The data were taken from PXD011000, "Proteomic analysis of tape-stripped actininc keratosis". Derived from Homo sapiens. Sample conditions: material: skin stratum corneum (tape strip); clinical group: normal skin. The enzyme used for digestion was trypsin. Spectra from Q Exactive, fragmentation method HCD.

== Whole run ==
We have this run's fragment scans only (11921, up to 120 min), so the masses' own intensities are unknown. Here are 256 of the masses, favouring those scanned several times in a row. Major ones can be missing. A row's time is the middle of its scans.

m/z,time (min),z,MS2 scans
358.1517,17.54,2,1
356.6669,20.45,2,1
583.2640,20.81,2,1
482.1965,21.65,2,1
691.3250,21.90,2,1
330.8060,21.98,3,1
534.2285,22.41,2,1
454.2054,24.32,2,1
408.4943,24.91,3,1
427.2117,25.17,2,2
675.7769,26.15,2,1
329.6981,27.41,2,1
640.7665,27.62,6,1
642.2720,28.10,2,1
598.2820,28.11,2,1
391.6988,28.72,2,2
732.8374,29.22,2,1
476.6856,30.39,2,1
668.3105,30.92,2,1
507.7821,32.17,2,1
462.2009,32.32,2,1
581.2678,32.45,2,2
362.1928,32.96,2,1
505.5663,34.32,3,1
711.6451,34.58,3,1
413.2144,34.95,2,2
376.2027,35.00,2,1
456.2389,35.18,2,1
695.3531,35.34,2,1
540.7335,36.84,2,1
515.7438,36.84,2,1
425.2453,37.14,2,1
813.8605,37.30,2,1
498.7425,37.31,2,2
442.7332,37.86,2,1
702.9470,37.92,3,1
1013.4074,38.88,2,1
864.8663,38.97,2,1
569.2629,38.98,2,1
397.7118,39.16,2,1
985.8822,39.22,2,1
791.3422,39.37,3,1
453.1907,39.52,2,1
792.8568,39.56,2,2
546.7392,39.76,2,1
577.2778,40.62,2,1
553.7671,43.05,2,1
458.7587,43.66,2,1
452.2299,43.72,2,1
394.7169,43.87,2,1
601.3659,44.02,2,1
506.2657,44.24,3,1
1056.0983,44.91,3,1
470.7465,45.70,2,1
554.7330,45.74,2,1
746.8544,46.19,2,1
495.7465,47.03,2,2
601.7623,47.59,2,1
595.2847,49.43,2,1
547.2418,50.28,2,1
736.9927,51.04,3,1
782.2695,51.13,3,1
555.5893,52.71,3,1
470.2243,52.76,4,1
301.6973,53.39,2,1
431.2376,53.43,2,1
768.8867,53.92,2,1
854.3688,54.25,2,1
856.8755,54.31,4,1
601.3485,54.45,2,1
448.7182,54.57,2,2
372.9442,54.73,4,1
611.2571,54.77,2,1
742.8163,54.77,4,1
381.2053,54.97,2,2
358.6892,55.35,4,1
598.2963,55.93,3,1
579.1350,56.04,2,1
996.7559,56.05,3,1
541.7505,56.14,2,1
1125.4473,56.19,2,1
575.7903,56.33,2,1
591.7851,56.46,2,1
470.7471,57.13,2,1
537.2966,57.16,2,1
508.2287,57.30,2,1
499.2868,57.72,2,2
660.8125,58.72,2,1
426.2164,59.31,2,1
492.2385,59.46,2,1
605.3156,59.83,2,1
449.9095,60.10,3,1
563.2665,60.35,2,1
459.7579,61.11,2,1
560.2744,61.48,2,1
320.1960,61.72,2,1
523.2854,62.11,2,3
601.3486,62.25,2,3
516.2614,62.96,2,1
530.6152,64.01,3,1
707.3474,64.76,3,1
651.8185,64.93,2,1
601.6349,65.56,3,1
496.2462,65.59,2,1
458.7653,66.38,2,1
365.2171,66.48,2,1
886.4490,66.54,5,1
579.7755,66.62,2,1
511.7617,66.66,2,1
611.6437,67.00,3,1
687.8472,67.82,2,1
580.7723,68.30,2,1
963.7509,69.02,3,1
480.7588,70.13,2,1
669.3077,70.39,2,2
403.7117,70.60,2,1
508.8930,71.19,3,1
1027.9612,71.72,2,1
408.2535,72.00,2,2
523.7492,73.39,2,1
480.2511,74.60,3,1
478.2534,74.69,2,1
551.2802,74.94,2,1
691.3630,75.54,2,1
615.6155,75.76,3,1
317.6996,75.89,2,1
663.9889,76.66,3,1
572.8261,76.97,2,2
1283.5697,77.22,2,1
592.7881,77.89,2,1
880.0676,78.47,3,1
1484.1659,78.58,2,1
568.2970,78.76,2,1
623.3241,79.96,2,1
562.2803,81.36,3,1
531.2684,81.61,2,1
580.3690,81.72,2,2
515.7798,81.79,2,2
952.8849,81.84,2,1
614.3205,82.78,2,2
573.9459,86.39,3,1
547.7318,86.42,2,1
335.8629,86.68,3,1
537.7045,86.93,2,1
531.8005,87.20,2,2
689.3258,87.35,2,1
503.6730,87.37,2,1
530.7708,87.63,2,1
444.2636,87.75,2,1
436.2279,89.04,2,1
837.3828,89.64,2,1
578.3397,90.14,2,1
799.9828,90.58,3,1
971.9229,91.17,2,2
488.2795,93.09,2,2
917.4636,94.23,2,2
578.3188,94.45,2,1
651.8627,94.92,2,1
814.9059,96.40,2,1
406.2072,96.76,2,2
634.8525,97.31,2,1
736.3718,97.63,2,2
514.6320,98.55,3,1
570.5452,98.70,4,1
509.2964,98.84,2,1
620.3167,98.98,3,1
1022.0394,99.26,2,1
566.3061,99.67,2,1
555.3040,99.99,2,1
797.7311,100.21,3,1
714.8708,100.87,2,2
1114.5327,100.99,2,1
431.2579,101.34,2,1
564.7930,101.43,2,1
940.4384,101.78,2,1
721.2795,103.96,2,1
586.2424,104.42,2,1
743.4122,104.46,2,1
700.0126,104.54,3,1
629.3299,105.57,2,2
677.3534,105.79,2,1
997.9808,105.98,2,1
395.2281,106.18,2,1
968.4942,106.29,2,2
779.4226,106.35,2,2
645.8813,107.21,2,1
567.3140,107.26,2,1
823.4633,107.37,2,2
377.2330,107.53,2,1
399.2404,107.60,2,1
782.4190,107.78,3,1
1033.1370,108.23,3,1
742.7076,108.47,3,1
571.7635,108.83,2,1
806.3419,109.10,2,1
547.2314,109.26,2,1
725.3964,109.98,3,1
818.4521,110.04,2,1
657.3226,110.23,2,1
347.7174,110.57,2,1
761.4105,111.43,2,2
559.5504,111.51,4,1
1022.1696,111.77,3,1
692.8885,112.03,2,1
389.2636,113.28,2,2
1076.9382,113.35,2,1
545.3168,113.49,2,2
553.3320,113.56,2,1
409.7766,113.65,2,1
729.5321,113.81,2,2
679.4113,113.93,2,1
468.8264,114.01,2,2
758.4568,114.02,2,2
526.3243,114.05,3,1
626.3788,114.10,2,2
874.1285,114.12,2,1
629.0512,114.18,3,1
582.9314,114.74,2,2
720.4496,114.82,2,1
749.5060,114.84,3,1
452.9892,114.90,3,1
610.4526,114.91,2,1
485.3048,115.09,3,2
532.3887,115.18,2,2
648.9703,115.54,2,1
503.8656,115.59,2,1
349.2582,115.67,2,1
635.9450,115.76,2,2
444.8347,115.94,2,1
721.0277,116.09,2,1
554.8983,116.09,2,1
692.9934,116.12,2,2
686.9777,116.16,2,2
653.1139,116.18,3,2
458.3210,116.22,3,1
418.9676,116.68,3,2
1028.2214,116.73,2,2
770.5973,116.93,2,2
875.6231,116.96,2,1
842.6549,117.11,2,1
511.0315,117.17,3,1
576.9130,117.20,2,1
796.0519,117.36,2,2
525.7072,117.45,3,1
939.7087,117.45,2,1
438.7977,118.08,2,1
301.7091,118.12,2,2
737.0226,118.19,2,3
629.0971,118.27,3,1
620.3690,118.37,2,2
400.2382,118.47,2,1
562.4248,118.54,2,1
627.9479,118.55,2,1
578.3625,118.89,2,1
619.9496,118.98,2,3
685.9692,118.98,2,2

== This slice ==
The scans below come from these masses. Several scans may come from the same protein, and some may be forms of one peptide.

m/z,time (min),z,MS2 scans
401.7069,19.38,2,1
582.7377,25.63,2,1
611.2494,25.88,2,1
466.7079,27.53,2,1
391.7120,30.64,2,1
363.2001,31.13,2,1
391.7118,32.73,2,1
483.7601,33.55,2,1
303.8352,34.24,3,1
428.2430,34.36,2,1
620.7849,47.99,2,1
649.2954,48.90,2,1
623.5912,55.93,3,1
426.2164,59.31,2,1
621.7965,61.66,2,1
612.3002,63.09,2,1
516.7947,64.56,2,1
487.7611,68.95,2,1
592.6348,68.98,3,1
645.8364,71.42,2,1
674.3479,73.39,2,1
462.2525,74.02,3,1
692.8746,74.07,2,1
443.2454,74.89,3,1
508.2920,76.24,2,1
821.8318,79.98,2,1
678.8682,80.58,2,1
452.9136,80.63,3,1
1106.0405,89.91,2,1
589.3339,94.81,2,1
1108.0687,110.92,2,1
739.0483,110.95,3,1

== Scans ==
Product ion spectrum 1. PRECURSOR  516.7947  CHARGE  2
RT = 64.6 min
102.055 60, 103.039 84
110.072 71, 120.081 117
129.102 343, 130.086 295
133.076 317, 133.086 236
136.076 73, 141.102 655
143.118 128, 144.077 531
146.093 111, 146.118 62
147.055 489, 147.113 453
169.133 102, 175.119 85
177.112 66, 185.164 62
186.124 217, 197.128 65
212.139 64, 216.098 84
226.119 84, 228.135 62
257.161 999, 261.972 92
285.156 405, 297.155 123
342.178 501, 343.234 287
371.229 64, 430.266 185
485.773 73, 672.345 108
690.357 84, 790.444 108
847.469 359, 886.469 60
Labelled peaks: 120.081 is immonium F; 129.102 is y1-18; 130.086 is y1-17; 147.113 is y1; 186.124 is b1; 226.119 is b2-17; 343.234 is y3; 430.266 is y4; 672.345 is b6-18; 690.357 is b6; 790.444 is y7; 847.469 is y8; 886.469 is b8
Suggested sequence: (cam)-KGNFVSPVK (confidence 0.75); K(cam)GNFVSPVK (confidence 0.15)
Same sequence; the site is what is uncertain.

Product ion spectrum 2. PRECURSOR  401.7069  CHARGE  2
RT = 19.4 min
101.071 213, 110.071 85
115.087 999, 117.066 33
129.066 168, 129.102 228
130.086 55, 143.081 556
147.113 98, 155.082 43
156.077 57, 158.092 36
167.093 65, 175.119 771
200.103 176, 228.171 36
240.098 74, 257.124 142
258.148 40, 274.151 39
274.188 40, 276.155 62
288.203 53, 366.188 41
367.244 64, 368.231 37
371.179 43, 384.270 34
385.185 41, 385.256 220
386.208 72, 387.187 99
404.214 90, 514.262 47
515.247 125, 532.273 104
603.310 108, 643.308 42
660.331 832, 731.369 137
Labelled peaks: 101.071 is immonium Q; 115.087 is a2; 129.066 is internal-AG; 129.102 is y1-18; 130.086 is y1-17; 143.081 is b2; 147.113 is y1; 200.103 is b3; 257.124 is internal-QQ; 258.148 is y2-18; 276.155 is y2; 366.188 is y7(2+); 385.185 is internal-GAQQ; 386.208 is y3-18; 387.187 is y3-17; 404.214 is y3; 514.262 is y4-18; 515.247 is y4-17; 532.273 is y4; 603.310 is y5; 643.308 is y6-17; 660.331 is y6; 731.369 is y7
Suggested sequence: AAGAQQEK (confidence 0.99)

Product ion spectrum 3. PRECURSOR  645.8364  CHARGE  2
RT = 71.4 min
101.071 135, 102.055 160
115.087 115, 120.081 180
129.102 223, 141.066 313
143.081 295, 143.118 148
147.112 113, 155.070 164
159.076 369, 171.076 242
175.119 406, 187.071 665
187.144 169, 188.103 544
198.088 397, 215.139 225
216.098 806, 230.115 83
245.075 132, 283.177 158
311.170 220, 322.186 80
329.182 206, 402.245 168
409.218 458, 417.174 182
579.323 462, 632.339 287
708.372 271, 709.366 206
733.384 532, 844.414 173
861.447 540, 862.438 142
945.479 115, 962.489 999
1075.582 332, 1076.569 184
Labelled peaks: 101.071 is immonium Q; 102.055 is immonium E; 175.119 is y1; 187.144 is internal-TL-28; 188.103 is a2; 198.088 is b2-18; 215.139 is internal-TL; 216.098 is b2; 230.115 is internal-TQ; 311.170 is b3-18; 329.182 is b3; 402.245 is y3; 632.339 is y5; 733.384 is y6; 844.414 is y7-17; 861.447 is y7; 962.489 is y8; 1075.582 is y9
Suggested sequence: NTLTQTTENLR (confidence 0.99)

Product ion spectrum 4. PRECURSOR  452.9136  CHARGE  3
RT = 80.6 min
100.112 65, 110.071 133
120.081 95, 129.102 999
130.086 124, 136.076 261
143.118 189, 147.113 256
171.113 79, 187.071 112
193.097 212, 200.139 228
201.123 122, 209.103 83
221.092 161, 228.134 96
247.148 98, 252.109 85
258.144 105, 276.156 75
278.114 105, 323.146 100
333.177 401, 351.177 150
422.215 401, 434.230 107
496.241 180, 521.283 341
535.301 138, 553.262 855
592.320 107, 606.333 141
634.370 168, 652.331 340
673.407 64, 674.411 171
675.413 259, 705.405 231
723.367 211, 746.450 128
Labelled peaks: 110.071 is immonium H; 129.102 is y1-18; 130.086 is y1-17; 136.076 is immonium Y; 143.118 is internal-AV-28; 147.113 is y1; 171.113 is internal-AV; 187.071 is internal-GE; 193.097 is internal-GY-28; 209.103 is internal-HA; 221.092 is internal-GY; 228.134 is internal-AVG; 252.109 is internal-NH; 258.144 is y2-18; 276.156 is y2; 278.114 is internal-GYG; 323.146 is internal-NHA; 333.177 is y3; 351.177 is b3; 422.215 is b4; 496.241 is y4; 521.283 is b5; 553.262 is y5; 634.370 is b6; 652.331 is y6; 705.405 is b7; 723.367 is y7
Suggested sequence: VNHAVLAVGYGEK (confidence 0.99)

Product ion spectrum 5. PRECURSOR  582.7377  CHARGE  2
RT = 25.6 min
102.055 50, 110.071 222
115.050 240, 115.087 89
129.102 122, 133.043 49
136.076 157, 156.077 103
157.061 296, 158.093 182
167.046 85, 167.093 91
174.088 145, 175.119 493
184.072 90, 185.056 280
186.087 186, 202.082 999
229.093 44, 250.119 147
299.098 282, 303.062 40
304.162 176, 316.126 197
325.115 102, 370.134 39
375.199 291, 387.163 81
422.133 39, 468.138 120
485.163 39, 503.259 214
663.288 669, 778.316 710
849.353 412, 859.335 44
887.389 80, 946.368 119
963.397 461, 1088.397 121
Labelled peaks: 102.055 is immonium E; 133.043 is immonium C(cam); 158.093 is y1-17; 174.088 is a2; 175.119 is y1; 184.072 is b2-18; 185.056 is b2-17; 186.087 is internal-NA; 202.082 is b2; 229.093 is internal-NN; 299.098 is b3-17; 304.162 is y2; 316.126 is b3; 370.134 is b4-17; 375.199 is y3; 387.163 is b4; 485.163 is b5-17; 503.259 is y4; 663.288 is y5; 778.316 is y6; 849.353 is y7; 946.368 is y8-17; 963.397 is y8
Suggested sequence: SNNADC(cam)QAER (confidence 0.99)

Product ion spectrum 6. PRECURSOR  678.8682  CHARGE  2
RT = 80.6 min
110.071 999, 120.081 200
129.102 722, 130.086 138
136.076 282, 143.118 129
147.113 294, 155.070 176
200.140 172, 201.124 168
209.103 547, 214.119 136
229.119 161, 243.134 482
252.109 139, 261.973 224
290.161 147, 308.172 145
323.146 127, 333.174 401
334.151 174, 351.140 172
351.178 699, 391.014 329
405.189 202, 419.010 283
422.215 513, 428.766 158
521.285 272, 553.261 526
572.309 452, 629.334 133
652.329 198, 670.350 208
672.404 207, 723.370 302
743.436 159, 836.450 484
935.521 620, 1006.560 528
Same neutral mass as scan 4, in a different charge state and at about the same time. Shared peaks include scan 4's b3, b4, b5, y1, y3, y5, y6 and y7.
Labelled peaks: 110.071 is immonium H; 129.102 is y1-18; 130.086 is y1-17; 136.076 is immonium Y; 147.113 is y1; 209.103 is internal-HA; 214.119 is b2; 252.109 is internal-NH; 308.172 is internal-HAV; 323.146 is internal-NHA; 333.174 is y3; 334.151 is b3-17; 351.178 is b3; 405.189 is b4-17; 422.215 is b4; 521.285 is b5; 553.261 is y5; 572.309 is y11(2+); 629.334 is y12(2+); 652.329 is y6; 670.350 is precursor-17(2+); 723.370 is y7; 836.450 is y8; 935.521 is y9; 1006.560 is y10
Suggested sequence: VNHAVLAVGYGEK (confidence 0.99)

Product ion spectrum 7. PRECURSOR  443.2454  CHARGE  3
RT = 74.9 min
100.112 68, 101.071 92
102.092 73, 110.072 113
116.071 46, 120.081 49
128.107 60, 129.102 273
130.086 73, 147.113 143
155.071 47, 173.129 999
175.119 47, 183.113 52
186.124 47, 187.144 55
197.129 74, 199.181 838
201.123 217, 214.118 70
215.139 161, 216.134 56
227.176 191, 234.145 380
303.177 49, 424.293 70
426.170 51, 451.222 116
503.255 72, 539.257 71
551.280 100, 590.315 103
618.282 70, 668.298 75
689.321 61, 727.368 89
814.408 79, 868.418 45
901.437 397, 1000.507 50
Labelled peaks: 110.072 is immonium H; 129.102 is y1-18; 130.086 is y1-17; 147.113 is y1; 173.129 is internal-TV-28; 183.113 is internal-TV-18; 187.144 is internal-LT-28; 197.129 is internal-LT-18; 199.181 is a2; 201.123 is internal-TV; 215.139 is internal-LT; 216.134 is y2-18; 227.176 is b2; 234.145 is y2; 426.170 is internal-SSHN; 451.222 is y8(2+); 551.280 is y10(2+); 590.315 is y5; 727.368 is y6; 814.408 is y7; 901.437 is y8; 1000.507 is y9
Suggested sequence: LLTVSSHNLESK (confidence 0.99)

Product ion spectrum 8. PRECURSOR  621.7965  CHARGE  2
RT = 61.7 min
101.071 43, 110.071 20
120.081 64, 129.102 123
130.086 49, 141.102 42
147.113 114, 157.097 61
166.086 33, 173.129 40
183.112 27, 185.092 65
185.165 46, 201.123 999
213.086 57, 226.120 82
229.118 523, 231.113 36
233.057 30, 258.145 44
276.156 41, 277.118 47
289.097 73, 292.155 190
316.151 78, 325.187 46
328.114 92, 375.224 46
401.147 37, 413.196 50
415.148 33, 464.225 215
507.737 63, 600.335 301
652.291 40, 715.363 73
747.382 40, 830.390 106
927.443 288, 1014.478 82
Labelled peaks: 101.071 is immonium Q; 129.102 is y1-18; 130.086 is y1-17; 147.113 is y1; 157.097 is internal-SP-28; 185.092 is internal-SP; 201.123 is a2; 213.086 is internal-PD; 226.120 is internal-PQ; 229.118 is b2; 258.145 is y2-18; 276.156 is y2; 292.155 is y5-17(2+); 316.151 is b3; 325.187 is internal-PQV; 328.114 is internal-PDD; 375.224 is y3; 415.148 is internal-SPDD; 464.225 is y8(2+); 507.737 is y9(2+); 600.335 is y5; 652.291 is internal-PDDPQV; 715.363 is y6; 830.390 is y7; 927.443 is y8; 1014.478 is y9
Suggested sequence: DLSPDDPQVQ(deam)K (confidence 0.99)

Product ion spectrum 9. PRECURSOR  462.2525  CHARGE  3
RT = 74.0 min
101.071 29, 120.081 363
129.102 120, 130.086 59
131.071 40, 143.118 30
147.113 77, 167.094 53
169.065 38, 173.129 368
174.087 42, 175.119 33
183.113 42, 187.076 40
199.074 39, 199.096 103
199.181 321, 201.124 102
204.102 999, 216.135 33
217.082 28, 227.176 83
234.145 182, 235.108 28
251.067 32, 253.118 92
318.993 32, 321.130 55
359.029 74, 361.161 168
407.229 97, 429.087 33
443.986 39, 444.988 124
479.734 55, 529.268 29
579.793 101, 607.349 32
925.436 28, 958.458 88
Labelled peaks: 129.102 is y1-18; 130.086 is y1-17; 147.113 is y1; 199.181 is a2; 216.135 is y2-18; 227.176 is b2; 234.145 is y2; 479.734 is y8(2+); 529.268 is y9(2+); 579.793 is y10(2+); 958.458 is y8
Suggested sequence: LLTVSSH(cam)NLESK (confidence 0.30); LLTVSSHNLE(cam)SK (confidence 0.05)
Same sequence; the site is what is uncertain.

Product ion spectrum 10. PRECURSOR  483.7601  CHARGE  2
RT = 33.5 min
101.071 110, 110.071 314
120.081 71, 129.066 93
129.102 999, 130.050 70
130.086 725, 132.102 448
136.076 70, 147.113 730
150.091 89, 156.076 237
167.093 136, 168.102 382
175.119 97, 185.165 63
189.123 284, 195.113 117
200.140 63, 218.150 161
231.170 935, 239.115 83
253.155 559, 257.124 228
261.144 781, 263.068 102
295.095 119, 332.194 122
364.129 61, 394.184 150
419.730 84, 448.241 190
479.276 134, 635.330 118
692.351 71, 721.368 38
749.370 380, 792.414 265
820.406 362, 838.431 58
Labelled peaks: 101.071 is a2; 110.071 is immonium H; 129.066 is b2; 129.102 is y1-18; 130.086 is y1-17; 147.113 is y1; 200.140 is y2-18; 218.150 is y2; 332.194 is y4; 394.184 is b4; 419.730 is y8(2+); 448.241 is y9(2+); 635.330 is b6; 692.351 is b7; 749.370 is b8; 792.414 is a9; 820.406 is b9
Suggested sequence: AGAH(cam)LQGGAK (confidence 0.30)

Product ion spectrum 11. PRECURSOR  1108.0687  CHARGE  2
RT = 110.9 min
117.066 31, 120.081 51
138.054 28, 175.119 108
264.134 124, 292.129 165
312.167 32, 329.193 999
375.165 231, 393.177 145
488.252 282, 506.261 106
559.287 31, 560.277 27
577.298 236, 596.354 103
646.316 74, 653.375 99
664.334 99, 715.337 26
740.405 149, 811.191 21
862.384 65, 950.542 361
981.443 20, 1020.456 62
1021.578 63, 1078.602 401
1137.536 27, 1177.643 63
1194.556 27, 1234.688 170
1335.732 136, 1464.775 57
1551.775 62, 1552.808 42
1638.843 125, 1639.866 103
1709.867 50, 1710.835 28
Labelled peaks: 117.066 is a1; 120.081 is immonium F; 175.119 is y1; 264.134 is a2; 292.129 is b2; 312.167 is y3-17; 329.193 is y3; 375.165 is b3-18; 393.177 is b3; 488.252 is b4-18; 506.261 is b4; 559.287 is b5-18; 577.298 is b5; 596.354 is y6; 646.316 is b6-18; 653.375 is y7; 664.334 is b6; 740.405 is y8; 862.384 is b8-18; 950.542 is y10; 981.443 is b9; 1020.456 is b10-18; 1021.578 is y11; 1078.602 is y12; 1137.536 is b11; 1194.556 is b12; 1234.688 is y14; 1335.732 is y15; 1464.775 is y16; 1638.843 is y18; 1709.867 is y19
Suggested sequence: (cam)-SFTLASSETGVGAPISGPGIPGR (confidence 0.55)

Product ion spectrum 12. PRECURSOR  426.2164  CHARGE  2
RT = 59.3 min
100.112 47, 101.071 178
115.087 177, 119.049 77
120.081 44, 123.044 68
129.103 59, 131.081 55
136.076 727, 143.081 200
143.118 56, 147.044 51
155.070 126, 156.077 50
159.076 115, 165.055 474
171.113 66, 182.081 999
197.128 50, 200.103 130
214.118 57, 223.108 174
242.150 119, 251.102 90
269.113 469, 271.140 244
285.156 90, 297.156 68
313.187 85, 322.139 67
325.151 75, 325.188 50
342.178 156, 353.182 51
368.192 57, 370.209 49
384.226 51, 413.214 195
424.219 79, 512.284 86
Labelled peaks: 101.071 is immonium Q; 115.087 is a2; 131.081 is internal-AS-28; 136.076 is immonium Y; 143.081 is b2; 143.118 is internal-AV-28; 159.076 is internal-AS; 171.113 is internal-AV; 182.081 is y1; 200.103 is internal-AQ; 242.150 is internal-AAV; 251.102 is y2-18; 269.113 is y2; 271.140 is b3; 313.187 is internal-AAVA; 322.139 is y3-18; 325.151 is b4-17; 342.178 is b4; 370.209 is internal-QAAV; 413.214 is b5; 512.284 is b6
Suggested sequence: AAQAAVASY (confidence 0.99)

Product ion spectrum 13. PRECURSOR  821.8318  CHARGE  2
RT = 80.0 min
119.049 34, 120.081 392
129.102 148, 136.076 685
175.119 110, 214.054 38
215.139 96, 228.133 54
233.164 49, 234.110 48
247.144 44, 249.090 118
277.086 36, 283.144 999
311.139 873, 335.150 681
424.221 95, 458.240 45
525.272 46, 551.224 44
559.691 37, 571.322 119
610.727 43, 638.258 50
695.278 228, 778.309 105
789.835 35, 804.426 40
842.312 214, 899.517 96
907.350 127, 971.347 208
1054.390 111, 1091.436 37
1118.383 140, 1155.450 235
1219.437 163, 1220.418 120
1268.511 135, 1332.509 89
Labelled peaks: 120.081 is immonium F; 136.076 is immonium Y; 175.119 is y1; 215.139 is internal-LT; 249.090 is internal-TM(ox); 277.086 is internal-M(ox)E; 283.144 is a2; 311.139 is b2; 335.150 is y2; 424.221 is b3; 525.272 is b4; 551.224 is y4; 559.691 is y9(2+); 638.258 is y5; 695.278 is y6; 778.309 is y7-64; 789.835 is precursor-64(2+); 842.312 is y7; 907.350 is y8-64; 971.347 is y8; 1054.390 is y9-64; 1118.383 is y9; 1219.437 is y10; 1332.509 is y11
Suggested sequence: YFLTM(ox)EM(ox)GSTDC(cam)R (confidence 0.99)

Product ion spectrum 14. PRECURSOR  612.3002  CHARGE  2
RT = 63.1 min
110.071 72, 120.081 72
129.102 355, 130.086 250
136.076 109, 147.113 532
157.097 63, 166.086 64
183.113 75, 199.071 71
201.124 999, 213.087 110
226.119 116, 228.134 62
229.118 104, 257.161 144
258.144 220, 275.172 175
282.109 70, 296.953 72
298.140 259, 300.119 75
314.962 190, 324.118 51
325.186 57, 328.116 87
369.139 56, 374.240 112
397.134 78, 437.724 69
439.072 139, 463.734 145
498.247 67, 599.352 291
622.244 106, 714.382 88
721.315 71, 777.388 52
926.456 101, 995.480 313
Relative to scan 8, the neutral mass is about 18.99 Da lighter. Recurring here: scan 8's b2 and y1. Shifted by that mass, divided by the ion's charge: scan 8's y9 to 995.480, y9(2+) to 498.247.
Labelled peaks: 129.102 is y1-18; 130.086 is y1-17; 147.113 is y1; 183.113 is internal-LS(-h2o); 201.124 is a2; 213.087 is internal-PD; 226.119 is internal-PQ; 228.134 is internal-QV; 229.118 is b2; 257.161 is y2-18; 258.144 is y2-17; 275.172 is y2; 282.109 is internal-S(-h2o)PD; 298.140 is b3; 325.186 is internal-PQV; 328.116 is internal-PDD; 374.240 is y3; 397.134 is internal-S(-h2o)PDD; 463.734 is y8(2+); 498.247 is y9(2+); 599.352 is y5; 714.382 is y6; 926.456 is y8; 995.480 is y9
Suggested sequence: DLS(-h2o)PDDPQVQK (confidence 0.90)

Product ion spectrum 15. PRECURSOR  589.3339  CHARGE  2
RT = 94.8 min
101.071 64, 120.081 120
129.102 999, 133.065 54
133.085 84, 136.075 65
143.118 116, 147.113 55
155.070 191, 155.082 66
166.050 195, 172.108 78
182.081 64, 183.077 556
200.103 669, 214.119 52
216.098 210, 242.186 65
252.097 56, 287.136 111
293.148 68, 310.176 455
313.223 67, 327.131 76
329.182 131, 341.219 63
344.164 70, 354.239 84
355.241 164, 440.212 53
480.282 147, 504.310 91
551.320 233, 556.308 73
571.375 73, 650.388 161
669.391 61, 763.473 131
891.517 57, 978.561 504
Labelled peaks: 101.071 is immonium Q; 136.075 is immonium Y; 172.108 is a2; 182.081 is y1; 183.077 is b2-17; 200.103 is b2; 216.098 is internal-QS; 242.186 is internal-IK; 287.136 is b3; 293.148 is y2-17; 310.176 is y2; 329.182 is internal-SQL; 341.219 is internal-QLV; 480.282 is y4; 551.320 is y5; 650.388 is y6; 763.473 is y7; 978.561 is y9
Suggested sequence: AQSQLVAGIKY (confidence 0.99)

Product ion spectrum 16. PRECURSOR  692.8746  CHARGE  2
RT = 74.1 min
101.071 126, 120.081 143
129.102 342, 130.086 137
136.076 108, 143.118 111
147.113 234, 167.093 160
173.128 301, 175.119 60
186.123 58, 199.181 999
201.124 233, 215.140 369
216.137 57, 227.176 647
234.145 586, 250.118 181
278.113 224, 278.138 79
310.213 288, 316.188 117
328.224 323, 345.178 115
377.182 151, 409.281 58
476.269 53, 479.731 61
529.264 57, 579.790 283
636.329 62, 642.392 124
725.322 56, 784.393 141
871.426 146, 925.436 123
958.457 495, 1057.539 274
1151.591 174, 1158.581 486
Relative to scan 7, the neutral mass is about 57.02 Da heavier. Shared peaks include that scan's b2, y1 and y2. Moved by the same mass, divided by the ion's charge: scan 7's y6 to 784.393, y7 to 871.426, y8 to 958.457, y8(2+) to 479.731, y9 to 1057.539.
Labelled peaks: 129.102 is y1-18; 130.086 is y1-17; 147.113 is y1; 173.128 is internal-TV-28; 199.181 is a2; 201.124 is internal-TV; 215.140 is internal-LT; 216.137 is y2-18; 227.176 is b2; 234.145 is y2; 310.213 is b3-18; 328.224 is b3; 345.178 is y3-18; 409.281 is b4-18; 476.269 is y4; 479.731 is y8(2+); 529.264 is y9(2+); 579.790 is y10(2+); 636.329 is y11(2+); 784.393 is y6; 871.426 is y7; 958.457 is y8; 1057.539 is y9; 1151.591 is b10; 1158.581 is y10
Suggested sequence: LLTVSSH(cam)NLESK (confidence 0.75)

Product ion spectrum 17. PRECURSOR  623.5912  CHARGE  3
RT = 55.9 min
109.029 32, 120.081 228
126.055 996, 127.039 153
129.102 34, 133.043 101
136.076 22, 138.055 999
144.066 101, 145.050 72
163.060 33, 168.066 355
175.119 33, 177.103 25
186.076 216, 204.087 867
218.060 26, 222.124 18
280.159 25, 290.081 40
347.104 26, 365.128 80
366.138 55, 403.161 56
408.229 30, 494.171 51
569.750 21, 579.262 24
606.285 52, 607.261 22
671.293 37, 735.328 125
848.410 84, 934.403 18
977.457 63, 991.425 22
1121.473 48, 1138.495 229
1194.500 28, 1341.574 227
Labelled peaks: 120.081 is immonium F; 133.043 is immonium C(cam); 138.055 is oxonium HexNAc fragment; 144.066 is oxonium HexNAc fragment; 168.066 is oxonium HexNAc-2H2O; 175.119 is y1; 177.103 is a2; 186.076 is oxonium HexNAc-H2O; 204.087 is oxonium HexNAc; 218.060 is internal-GC(cam); 290.081 is internal-C(cam)E; 347.104 is internal-GC(cam)E; 365.128 is b3; 366.138 is oxonium HexHexNAc; 403.161 is internal-C(cam)EI; 494.171 is b4; 569.750 is Y0(2+); 579.262 is a5; 607.261 is b5; 671.293 is Y1(2+); 934.403 is y7; 991.425 is y8; 1138.495 is Y0; 1341.574 is Y1
Suggested sequence: FGC(cam)EIENN(HexNAc2Hex2)R (confidence 0.90)

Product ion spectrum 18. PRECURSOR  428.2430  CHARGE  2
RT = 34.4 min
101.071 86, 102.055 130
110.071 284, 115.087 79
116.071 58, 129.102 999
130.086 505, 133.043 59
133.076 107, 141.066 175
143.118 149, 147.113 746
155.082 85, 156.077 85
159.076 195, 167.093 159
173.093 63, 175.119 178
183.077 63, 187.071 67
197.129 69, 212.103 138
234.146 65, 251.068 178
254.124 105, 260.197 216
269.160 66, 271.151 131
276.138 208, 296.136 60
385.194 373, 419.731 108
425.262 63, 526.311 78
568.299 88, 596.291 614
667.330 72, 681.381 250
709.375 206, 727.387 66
Labelled peaks: 129.102 is y1-18; 130.086 is y1-17; 147.113 is y1; 212.103 is internal-NP; 254.124 is b2-17; 260.197 is y2; 271.151 is b2; 385.194 is b3; 419.731 is precursor-17(2+); 568.299 is a5; 596.291 is b5; 681.381 is a6; 709.375 is b6
Suggested sequence: NRNPNLK (confidence 0.65)

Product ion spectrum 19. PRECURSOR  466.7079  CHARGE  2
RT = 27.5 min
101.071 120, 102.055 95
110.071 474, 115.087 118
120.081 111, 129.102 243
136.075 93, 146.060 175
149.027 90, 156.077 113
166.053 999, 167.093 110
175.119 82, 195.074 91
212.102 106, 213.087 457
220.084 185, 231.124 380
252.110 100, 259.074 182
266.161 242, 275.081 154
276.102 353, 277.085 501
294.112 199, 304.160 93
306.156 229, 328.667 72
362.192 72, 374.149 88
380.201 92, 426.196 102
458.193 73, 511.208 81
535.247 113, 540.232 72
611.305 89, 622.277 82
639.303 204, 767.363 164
Labelled peaks: 101.071 is immonium Q; 102.055 is y1-64; 110.071 is immonium H; 166.053 is y1; 252.110 is internal-HN; 266.161 is b2; 275.081 is internal-NC(cam); 276.102 is y2-18; 277.085 is y2-17; 294.112 is y2; 362.192 is b3-18; 374.149 is internal-NC(cam)V; 380.201 is b3; 458.193 is precursor-17(2+); 511.208 is internal-HNC(cam)V; 540.232 is b4; 611.305 is a5; 622.277 is b5-17; 639.303 is b5; 767.363 is b6
Suggested sequence: KHNC(cam)VQM(ox) (confidence 0.99)

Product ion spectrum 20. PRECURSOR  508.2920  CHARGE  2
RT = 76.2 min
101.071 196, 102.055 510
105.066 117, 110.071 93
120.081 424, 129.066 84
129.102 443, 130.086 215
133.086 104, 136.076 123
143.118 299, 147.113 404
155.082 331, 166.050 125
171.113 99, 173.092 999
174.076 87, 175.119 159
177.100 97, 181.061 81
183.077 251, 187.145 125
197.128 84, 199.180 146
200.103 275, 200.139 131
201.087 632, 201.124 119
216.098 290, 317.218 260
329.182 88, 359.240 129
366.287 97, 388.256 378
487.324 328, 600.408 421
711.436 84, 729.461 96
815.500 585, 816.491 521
Labelled peaks: 101.071 is immonium Q; 129.102 is y1-18; 130.086 is y1-17; 147.113 is y1; 183.077 is b2-17; 200.103 is b2; 317.218 is y3; 388.256 is y4; 487.324 is y5; 600.408 is y6; 816.491 is y8
Suggested sequence: AQSQ(deam)LVAGIK (confidence 0.55); AQ(deam)SQLVAGIK (confidence 0.45)
Same sequence; the site is what is uncertain.

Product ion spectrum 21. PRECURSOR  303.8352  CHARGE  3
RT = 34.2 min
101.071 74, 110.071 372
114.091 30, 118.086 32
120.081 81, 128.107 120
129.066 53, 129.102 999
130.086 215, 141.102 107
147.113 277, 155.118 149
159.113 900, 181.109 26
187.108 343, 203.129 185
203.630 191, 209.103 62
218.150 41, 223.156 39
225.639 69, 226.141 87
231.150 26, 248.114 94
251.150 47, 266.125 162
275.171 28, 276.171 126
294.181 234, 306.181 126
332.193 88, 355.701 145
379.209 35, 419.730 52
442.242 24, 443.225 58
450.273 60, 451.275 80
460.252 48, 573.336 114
Labelled peaks: 101.071 is a2; 110.071 is immonium H; 129.066 is b2; 129.102 is y1-18; 130.086 is y1-17; 147.113 is y1; 218.150 is y2; 266.125 is internal-GAH; 275.171 is y3; 332.193 is y4; 355.701 is y7(2+); 379.209 is internal-HLQ; 419.730 is y9(2+); 443.225 is y5-17; 460.252 is y5; 573.336 is y6
Suggested sequence: AGAHLQGGAK (confidence 0.99)

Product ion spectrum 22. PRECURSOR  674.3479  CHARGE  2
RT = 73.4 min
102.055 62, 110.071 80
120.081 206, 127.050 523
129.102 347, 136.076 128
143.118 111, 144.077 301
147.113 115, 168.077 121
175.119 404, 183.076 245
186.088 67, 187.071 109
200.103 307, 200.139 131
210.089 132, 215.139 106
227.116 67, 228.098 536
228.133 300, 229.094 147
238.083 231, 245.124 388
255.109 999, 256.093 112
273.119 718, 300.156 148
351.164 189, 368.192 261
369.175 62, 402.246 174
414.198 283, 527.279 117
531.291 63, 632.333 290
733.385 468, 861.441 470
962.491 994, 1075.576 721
Against scan 3, this peptide measures about 57.02 Da heavier. Recurring here: scan 3's y1, y3, y5, y6, y7, y8 and y9. Moved by the same mass: that scan's b2 to 273.119.
Labelled peaks: 102.055 is immonium E; 144.077 is a1; 175.119 is y1; 200.139 is internal-NL-28; 215.139 is internal-TL; 228.133 is internal-NL; 245.124 is a2; 255.109 is b2-18; 256.093 is b2-17; 273.119 is b2; 368.192 is b3-18; 369.175 is b3-17; 402.246 is y3; 531.291 is y4; 632.333 is y5; 733.385 is y6; 861.441 is y7; 962.491 is y8; 1075.576 is y9
Suggested sequence: (cam)-NTLTQTTENLR (confidence 0.65)

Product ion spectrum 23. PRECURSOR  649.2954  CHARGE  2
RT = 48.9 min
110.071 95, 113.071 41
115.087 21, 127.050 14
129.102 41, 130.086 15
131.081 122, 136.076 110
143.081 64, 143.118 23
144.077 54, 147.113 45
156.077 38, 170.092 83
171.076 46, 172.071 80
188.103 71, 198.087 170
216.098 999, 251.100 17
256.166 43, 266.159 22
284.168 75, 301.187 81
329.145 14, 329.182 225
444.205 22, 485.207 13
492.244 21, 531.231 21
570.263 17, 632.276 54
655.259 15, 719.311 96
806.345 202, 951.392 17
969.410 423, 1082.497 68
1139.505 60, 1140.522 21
Labelled peaks: 110.071 is immonium H; 129.102 is y1-18; 130.086 is y1-17; 131.081 is a1; 136.076 is immonium Y; 147.113 is y1; 188.103 is a2; 198.087 is b2-18; 216.098 is b2; 266.159 is y2-18; 284.168 is y2; 301.187 is a3; 329.182 is b3; 444.205 is y3; 485.207 is y8(2+); 492.244 is b4; 531.231 is y4; 570.263 is y10(2+); 632.276 is y5; 719.311 is y6; 806.345 is y7; 951.392 is y8-18; 969.410 is y8; 1082.497 is y9; 1139.505 is y10
Suggested sequence: (cam)-TGIYSSTSC(cam)HK (confidence 0.85)

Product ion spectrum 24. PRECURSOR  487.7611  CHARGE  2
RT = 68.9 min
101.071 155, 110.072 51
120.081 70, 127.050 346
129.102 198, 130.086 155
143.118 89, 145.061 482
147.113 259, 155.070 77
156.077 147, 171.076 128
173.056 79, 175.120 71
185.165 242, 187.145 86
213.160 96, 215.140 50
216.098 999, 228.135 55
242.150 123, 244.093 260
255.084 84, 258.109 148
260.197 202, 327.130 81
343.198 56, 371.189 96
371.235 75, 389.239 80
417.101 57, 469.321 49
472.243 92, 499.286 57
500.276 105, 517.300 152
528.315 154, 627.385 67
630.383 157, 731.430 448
Labelled peaks: 101.071 is immonium Q; 129.102 is y1-18; 130.086 is y1-17; 145.061 is a1; 147.113 is y1; 173.056 is b1; 187.145 is internal-TI-28; 215.140 is internal-TI; 216.098 is a2; 242.150 is internal-IQ; 244.093 is b2; 258.109 is internal-QE; 260.197 is y2; 327.130 is b3-18; 343.198 is internal-TIQ; 389.239 is y3; 472.243 is internal-TIQE; 499.286 is y4-18; 500.276 is y4-17; 517.300 is y4; 630.383 is y5; 731.430 is y6
Suggested sequence: (cam)-DATIQELK (confidence 0.85)

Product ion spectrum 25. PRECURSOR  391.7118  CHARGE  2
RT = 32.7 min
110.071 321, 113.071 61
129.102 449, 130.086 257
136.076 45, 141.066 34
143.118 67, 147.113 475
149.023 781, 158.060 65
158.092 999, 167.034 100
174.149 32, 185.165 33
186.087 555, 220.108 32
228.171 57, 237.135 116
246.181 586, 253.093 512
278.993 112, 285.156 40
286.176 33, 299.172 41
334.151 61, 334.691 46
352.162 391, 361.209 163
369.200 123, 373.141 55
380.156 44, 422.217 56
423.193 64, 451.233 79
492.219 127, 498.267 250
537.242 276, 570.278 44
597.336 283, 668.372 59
Labelled peaks: 110.071 is immonium H; 129.102 is y1-18; 130.086 is y1-17; 147.113 is y1; 158.092 is a2; 186.087 is b2; 228.171 is y2-18; 237.135 is internal-VH; 246.181 is y2; 253.093 is internal-HD; 285.156 is b3; 299.172 is y5(2+); 334.691 is y6(2+); 352.162 is internal-VHD; 361.209 is y3; 422.217 is b4; 451.233 is internal-VHDV; 498.267 is y4; 537.242 is b5; 597.336 is y5; 668.372 is y6
Suggested sequence: (cam)-GAVHDVK (confidence 0.85)

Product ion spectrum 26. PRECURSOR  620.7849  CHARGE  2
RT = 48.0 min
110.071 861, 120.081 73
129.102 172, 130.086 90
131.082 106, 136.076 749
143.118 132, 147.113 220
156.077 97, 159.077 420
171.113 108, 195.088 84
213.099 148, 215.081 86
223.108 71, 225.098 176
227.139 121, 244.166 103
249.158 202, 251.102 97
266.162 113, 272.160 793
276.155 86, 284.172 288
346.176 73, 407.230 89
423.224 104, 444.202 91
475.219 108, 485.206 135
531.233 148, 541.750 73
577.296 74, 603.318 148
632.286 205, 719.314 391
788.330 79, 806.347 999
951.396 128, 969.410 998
Compared with scan 23, the neutral mass is about 57.02 Da lighter. The peaks in common include that scan's y2, y3, y4, y5, y6, y7, y8 and y8(2+). Moved by the same mass, divided by the ion's charge: that scan's b2 to 159.077, b3 to 272.160, y10(2+) to 541.750 (y9(2+) here).
Labelled peaks: 110.071 is immonium H; 129.102 is y1-18; 130.086 is y1-17; 131.082 is a2; 136.076 is immonium Y; 143.118 is internal-GI-28; 147.113 is y1; 159.077 is b2; 171.113 is internal-GI; 223.108 is internal-YS-28; 244.166 is a3; 251.102 is internal-YS; 266.162 is y2-18; 272.160 is b3; 284.172 is y2; 444.202 is y3; 485.206 is y8(2+); 531.233 is y4; 541.750 is y9(2+); 632.286 is y5; 719.314 is y6; 788.330 is y7-18; 806.347 is y7; 951.396 is y8-18; 969.410 is y8
Suggested sequence: TGIYSSTSC(cam)HK (confidence 0.99)

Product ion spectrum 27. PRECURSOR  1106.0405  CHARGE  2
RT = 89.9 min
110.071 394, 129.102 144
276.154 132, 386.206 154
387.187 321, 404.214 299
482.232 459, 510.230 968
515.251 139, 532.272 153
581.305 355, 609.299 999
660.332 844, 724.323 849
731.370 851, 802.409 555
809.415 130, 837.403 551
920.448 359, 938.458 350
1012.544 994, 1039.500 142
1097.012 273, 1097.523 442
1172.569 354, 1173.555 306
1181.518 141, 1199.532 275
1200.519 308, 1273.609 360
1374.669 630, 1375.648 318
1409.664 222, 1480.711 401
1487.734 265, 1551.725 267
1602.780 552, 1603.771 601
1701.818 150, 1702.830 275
Compared with scan 2, this peptide measures about 1408.67 Da heavier. Recurring here: scan 2's y2, y3, y4, y6 and y7. Shifted by that mass: that scan's b2 to 1551.725 (b15 here).
Labelled peaks: 110.071 is immonium H; 129.102 is y1-18; 276.154 is y2; 386.206 is y3-18; 387.187 is y3-17; 404.214 is y3; 482.232 is a5; 510.230 is b5; 515.251 is y4-17; 532.272 is y4; 581.305 is a6; 609.299 is b6; 660.332 is y6; 724.323 is b7; 731.370 is y7; 802.409 is y8; 809.415 is a8; 837.403 is b8; 920.448 is b9-18; 938.458 is b9; 1012.544 is y10; 1039.500 is b10; 1097.523 is precursor-17(2+); 1172.569 is y11; 1181.518 is b11-18; 1199.532 is b11; 1273.609 is y12; 1374.669 is y13; 1409.664 is b13; 1480.711 is b14; 1487.734 is y14; 1551.725 is b15; 1602.780 is y15; 1603.771 is y15 iso1
Suggested sequence: VTGDHVDLTTC(cam)PLAAGAQQEK (confidence 0.99)

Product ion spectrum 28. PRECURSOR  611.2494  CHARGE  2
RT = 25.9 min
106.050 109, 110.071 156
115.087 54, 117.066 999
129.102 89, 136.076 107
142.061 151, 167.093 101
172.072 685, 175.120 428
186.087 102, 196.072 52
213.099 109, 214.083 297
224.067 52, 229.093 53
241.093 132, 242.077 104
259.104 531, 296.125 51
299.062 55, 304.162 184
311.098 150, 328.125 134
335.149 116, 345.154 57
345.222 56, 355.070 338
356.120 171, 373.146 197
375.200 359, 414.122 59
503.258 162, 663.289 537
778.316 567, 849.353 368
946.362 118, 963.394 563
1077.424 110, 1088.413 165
Relative to scan 5, the neutral mass is about 57.02 Da heavier. Shared peaks include that scan's y1, y2, y3, y4, y5, y6, y7 and y8. Shifted by that mass: scan 5's b2 to 259.104, b3 to 373.146.
Labelled peaks: 117.066 is a1; 175.120 is y1; 186.087 is internal-NA; 229.093 is internal-NN; 241.093 is b2-18; 242.077 is b2-17; 259.104 is b2; 304.162 is y2; 345.154 is a3; 356.120 is b3-17; 373.146 is b3; 375.200 is y3; 503.258 is y4; 663.289 is y5; 778.316 is y6; 849.353 is y7; 946.362 is y8-17; 963.394 is y8
Suggested sequence: (cam)-SNNADC(cam)QAER (confidence 0.65)

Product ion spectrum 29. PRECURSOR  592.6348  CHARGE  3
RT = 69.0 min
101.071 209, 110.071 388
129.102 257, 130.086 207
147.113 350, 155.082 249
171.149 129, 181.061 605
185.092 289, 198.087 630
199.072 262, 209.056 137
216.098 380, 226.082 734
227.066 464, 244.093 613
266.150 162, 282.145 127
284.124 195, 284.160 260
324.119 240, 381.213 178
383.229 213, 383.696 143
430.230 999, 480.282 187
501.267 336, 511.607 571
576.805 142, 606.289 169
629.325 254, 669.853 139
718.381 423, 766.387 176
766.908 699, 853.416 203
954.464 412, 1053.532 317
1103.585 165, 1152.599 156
Labelled peaks: 101.071 is a1; 110.071 is immonium H; 129.102 is y1-18; 130.086 is y1-17; 147.113 is y1; 155.082 is internal-PG; 185.092 is internal-PS; 216.098 is a2; 226.082 is b2-18; 227.066 is b2-17; 244.093 is b2; 266.150 is internal-PSV-18; 282.145 is internal-PPS; 284.124 is internal-PGE; 284.160 is internal-PSV; 324.119 is b3-17; 381.213 is internal-PPSV; 383.229 is internal-PSVV; 383.696 is y7(2+); 430.230 is y4; 480.282 is internal-PPSVV; 501.267 is y5; 511.607 is y15(3+); 576.805 is y11(2+); 606.289 is b6-18; 629.325 is y6; 669.853 is y13(2+); 718.381 is y14(2+); 766.387 is y7; 766.908 is y15(2+); 853.416 is y8; 954.464 is y9; 1053.532 is y10; 1152.599 is y11
Suggested sequence: QDPPSVVVTSHQAPGEK (confidence 0.99)

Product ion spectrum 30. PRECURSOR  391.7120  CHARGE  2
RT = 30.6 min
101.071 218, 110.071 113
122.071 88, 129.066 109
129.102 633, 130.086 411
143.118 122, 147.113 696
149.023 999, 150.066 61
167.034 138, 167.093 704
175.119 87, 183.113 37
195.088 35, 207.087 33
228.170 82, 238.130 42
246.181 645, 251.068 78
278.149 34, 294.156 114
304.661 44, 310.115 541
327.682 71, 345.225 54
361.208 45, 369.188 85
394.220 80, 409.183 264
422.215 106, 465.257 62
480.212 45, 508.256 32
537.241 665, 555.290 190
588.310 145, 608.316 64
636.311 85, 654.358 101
Same precursor as scan 25, but 2 min earlier. A modification may sit on another residue here, which would move the fragments between the two sites. Shared peaks include that scan's b4, b5, y1, y2 and y3.
Labelled peaks: 101.071 is a2; 110.071 is immonium H; 129.066 is b2; 129.102 is y1-18; 130.086 is y1-17; 147.113 is y1; 228.170 is y2-18; 246.181 is y2; 278.149 is y4(2+); 294.156 is internal-VH(cam); 310.115 is internal-H(cam)D; 327.682 is y5(2+); 361.208 is y3; 394.220 is a4; 409.183 is internal-VH(cam)D; 422.215 is b4; 508.256 is internal-VH(cam)DV; 537.241 is b5; 555.290 is y4; 608.316 is a6; 636.311 is b6; 654.358 is y5
Suggested sequence: GAVH(cam)DVK (confidence 0.75)

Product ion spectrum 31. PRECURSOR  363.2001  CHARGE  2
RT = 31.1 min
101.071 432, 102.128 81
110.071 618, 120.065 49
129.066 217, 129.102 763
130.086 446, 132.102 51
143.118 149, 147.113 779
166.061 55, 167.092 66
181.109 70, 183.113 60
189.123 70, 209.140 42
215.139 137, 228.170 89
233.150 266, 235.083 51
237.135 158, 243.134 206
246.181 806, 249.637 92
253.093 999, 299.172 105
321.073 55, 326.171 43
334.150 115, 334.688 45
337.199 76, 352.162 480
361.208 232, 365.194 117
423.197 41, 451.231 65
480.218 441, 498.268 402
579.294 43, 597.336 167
Relative to scan 25, the neutral mass is about 57.02 Da lighter. The peaks in common include scan 25's y1, y2, y3, y4, y5, y5(2+) and y6(2+). Moved by the same mass: scan 25's b2 to 129.066, b4 to 365.194, b5 to 480.218.
Labelled peaks: 101.071 is a2; 110.071 is immonium H; 129.066 is b2; 129.102 is y1-18; 130.086 is y1-17; 147.113 is y1; 209.140 is internal-VH-28; 228.170 is y2-18; 237.135 is internal-VH; 246.181 is y2; 249.637 is y4(2+); 253.093 is internal-HD; 299.172 is y5(2+); 334.688 is y6(2+); 337.199 is a4; 352.162 is internal-VHD; 361.208 is y3; 365.194 is b4; 423.197 is internal-AVHD; 451.231 is internal-VHDV; 480.218 is b5; 498.268 is y4; 579.294 is b6; 597.336 is y5
Suggested sequence: GAVHDVK (confidence 0.99)

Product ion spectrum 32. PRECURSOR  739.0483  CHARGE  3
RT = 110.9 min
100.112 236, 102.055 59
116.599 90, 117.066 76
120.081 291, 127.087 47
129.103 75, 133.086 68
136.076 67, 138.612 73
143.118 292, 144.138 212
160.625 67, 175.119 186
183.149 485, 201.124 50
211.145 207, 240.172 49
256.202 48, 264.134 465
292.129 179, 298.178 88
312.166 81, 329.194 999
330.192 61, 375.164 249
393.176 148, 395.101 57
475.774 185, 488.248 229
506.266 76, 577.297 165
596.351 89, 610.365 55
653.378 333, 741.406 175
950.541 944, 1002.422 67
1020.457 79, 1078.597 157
Labelled peaks: 102.055 is immonium E; 117.066 is a1; 120.081 is immonium F; 175.119 is y1; 183.149 is internal-PI-28; 201.124 is internal-IS; 211.145 is internal-PI; 264.134 is a2; 292.129 is b2; 298.178 is internal-PIS; 312.166 is y3-17; 329.194 is y3; 375.164 is b3-18; 393.176 is b3; 475.774 is y10(2+); 488.248 is b4-18; 506.266 is b4; 577.297 is b5; 596.351 is y6; 653.378 is y7; 950.541 is y10; 1020.457 is b10-18; 1078.597 is y12
Suggested sequence: (cam)-SFTLASSETGVGAPISGPGIPGR (confidence 0.40)

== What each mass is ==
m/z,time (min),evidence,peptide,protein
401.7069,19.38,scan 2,AAGAQQEK,CST6
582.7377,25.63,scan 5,SNNADC(cam)QAER,TUFT1
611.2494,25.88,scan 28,(cam)-SNNADC(cam)QAER (uncertain),"TUFT1, if the peptide is right"
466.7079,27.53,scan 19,KHNC(cam)VQM(ox),CST6
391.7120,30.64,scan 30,GAVH(cam)DVK (uncertain),"DCD, if the peptide is right"
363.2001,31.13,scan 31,GAVHDVK,DCD
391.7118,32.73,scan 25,(cam)-GAVHDVK,DCD
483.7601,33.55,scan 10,AGAH(cam)LQGGAK (only a guess),"GAPDH, if the peptide is right"
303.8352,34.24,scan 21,AGAHLQGGAK,GAPDH
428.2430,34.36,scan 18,NRNPNLK (uncertain),"CHI3L1, if the peptide is right"
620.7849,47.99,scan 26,TGIYSSTSC(cam)HK,CTSH
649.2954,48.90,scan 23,(cam)-TGIYSSTSC(cam)HK,CTSH
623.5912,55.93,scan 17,FGC(cam)EIENN(HexNAc2Hex2)R,AZGP1
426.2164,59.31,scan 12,AAQAAVASY,CST6
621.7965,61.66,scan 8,DLSPDDPQVQ(deam)K,CST6
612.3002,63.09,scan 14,DLS(-h2o)PDDPQVQK,CST6
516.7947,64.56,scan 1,(cam)-KGNFVSPVK (site uncertain),CTSH
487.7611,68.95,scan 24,(cam)-DATIQELK,TUFT1
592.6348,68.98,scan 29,QDPPSVVVTSHQAPGEK,AZGP1
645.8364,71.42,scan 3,NTLTQTTENLR,DSP
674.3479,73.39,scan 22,(cam)-NTLTQTTENLR (uncertain),"DSP, if the peptide is right"
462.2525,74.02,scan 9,LLTVSSH(cam)NLESK (only a guess),"PSAPL1, if the peptide is right"
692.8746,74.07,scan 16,LLTVSSH(cam)NLESK (uncertain),"PSAPL1, if the peptide is right"
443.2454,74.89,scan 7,LLTVSSHNLESK,PSAPL1
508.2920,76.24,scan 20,AQSQ(deam)LVAGIK (site uncertain),CST6
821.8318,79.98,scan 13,YFLTM(ox)EM(ox)GSTDC(cam)R,CST6
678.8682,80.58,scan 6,VNHAVLAVGYGEK,CTSH
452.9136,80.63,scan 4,VNHAVLAVGYGEK,CTSH
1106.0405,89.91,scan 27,VTGDHVDLTTC(cam)PLAAGAQQEK,CST6
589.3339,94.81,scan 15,AQSQLVAGIKY,CST6
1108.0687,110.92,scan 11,(cam)-SFTLASSETGVGAPISGPGIPGR (uncertain),"CHI3L1, if the peptide is right"
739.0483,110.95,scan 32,(cam)-SFTLASSETGVGAPISGPGIPGR (only a guess),"CHI3L1, if the peptide is right"

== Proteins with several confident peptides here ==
- Scans 1, 4, 6, 23 and 26: 3 peptides of Pro-cathepsin H (CTSH, P09668). These scans cover residues 125-133, 264-274 and 279-291 of its 335 residues.
- Scans 2, 8, 12, 13, 14, 15, 19, 20 and 27: 8 peptides of Cystatin-M (CST6, Q15828). These scans cover residues 40-59, 77-99, 103-123 and 143-149 of its 149 residues.
- Scans 5 and 24: 2 peptides of Tuftelin (TUFT1, Q9NNX1). These scans cover residues 262-271 and 320-327 of its 390 residues. Scan 28 may belong here too.
- Scans 17 and 29: 2 peptides of Zinc-alpha-2-glycoprotein (AZGP1, P25311). These scans cover residues 121-129 and 204-220 of its 298 residues.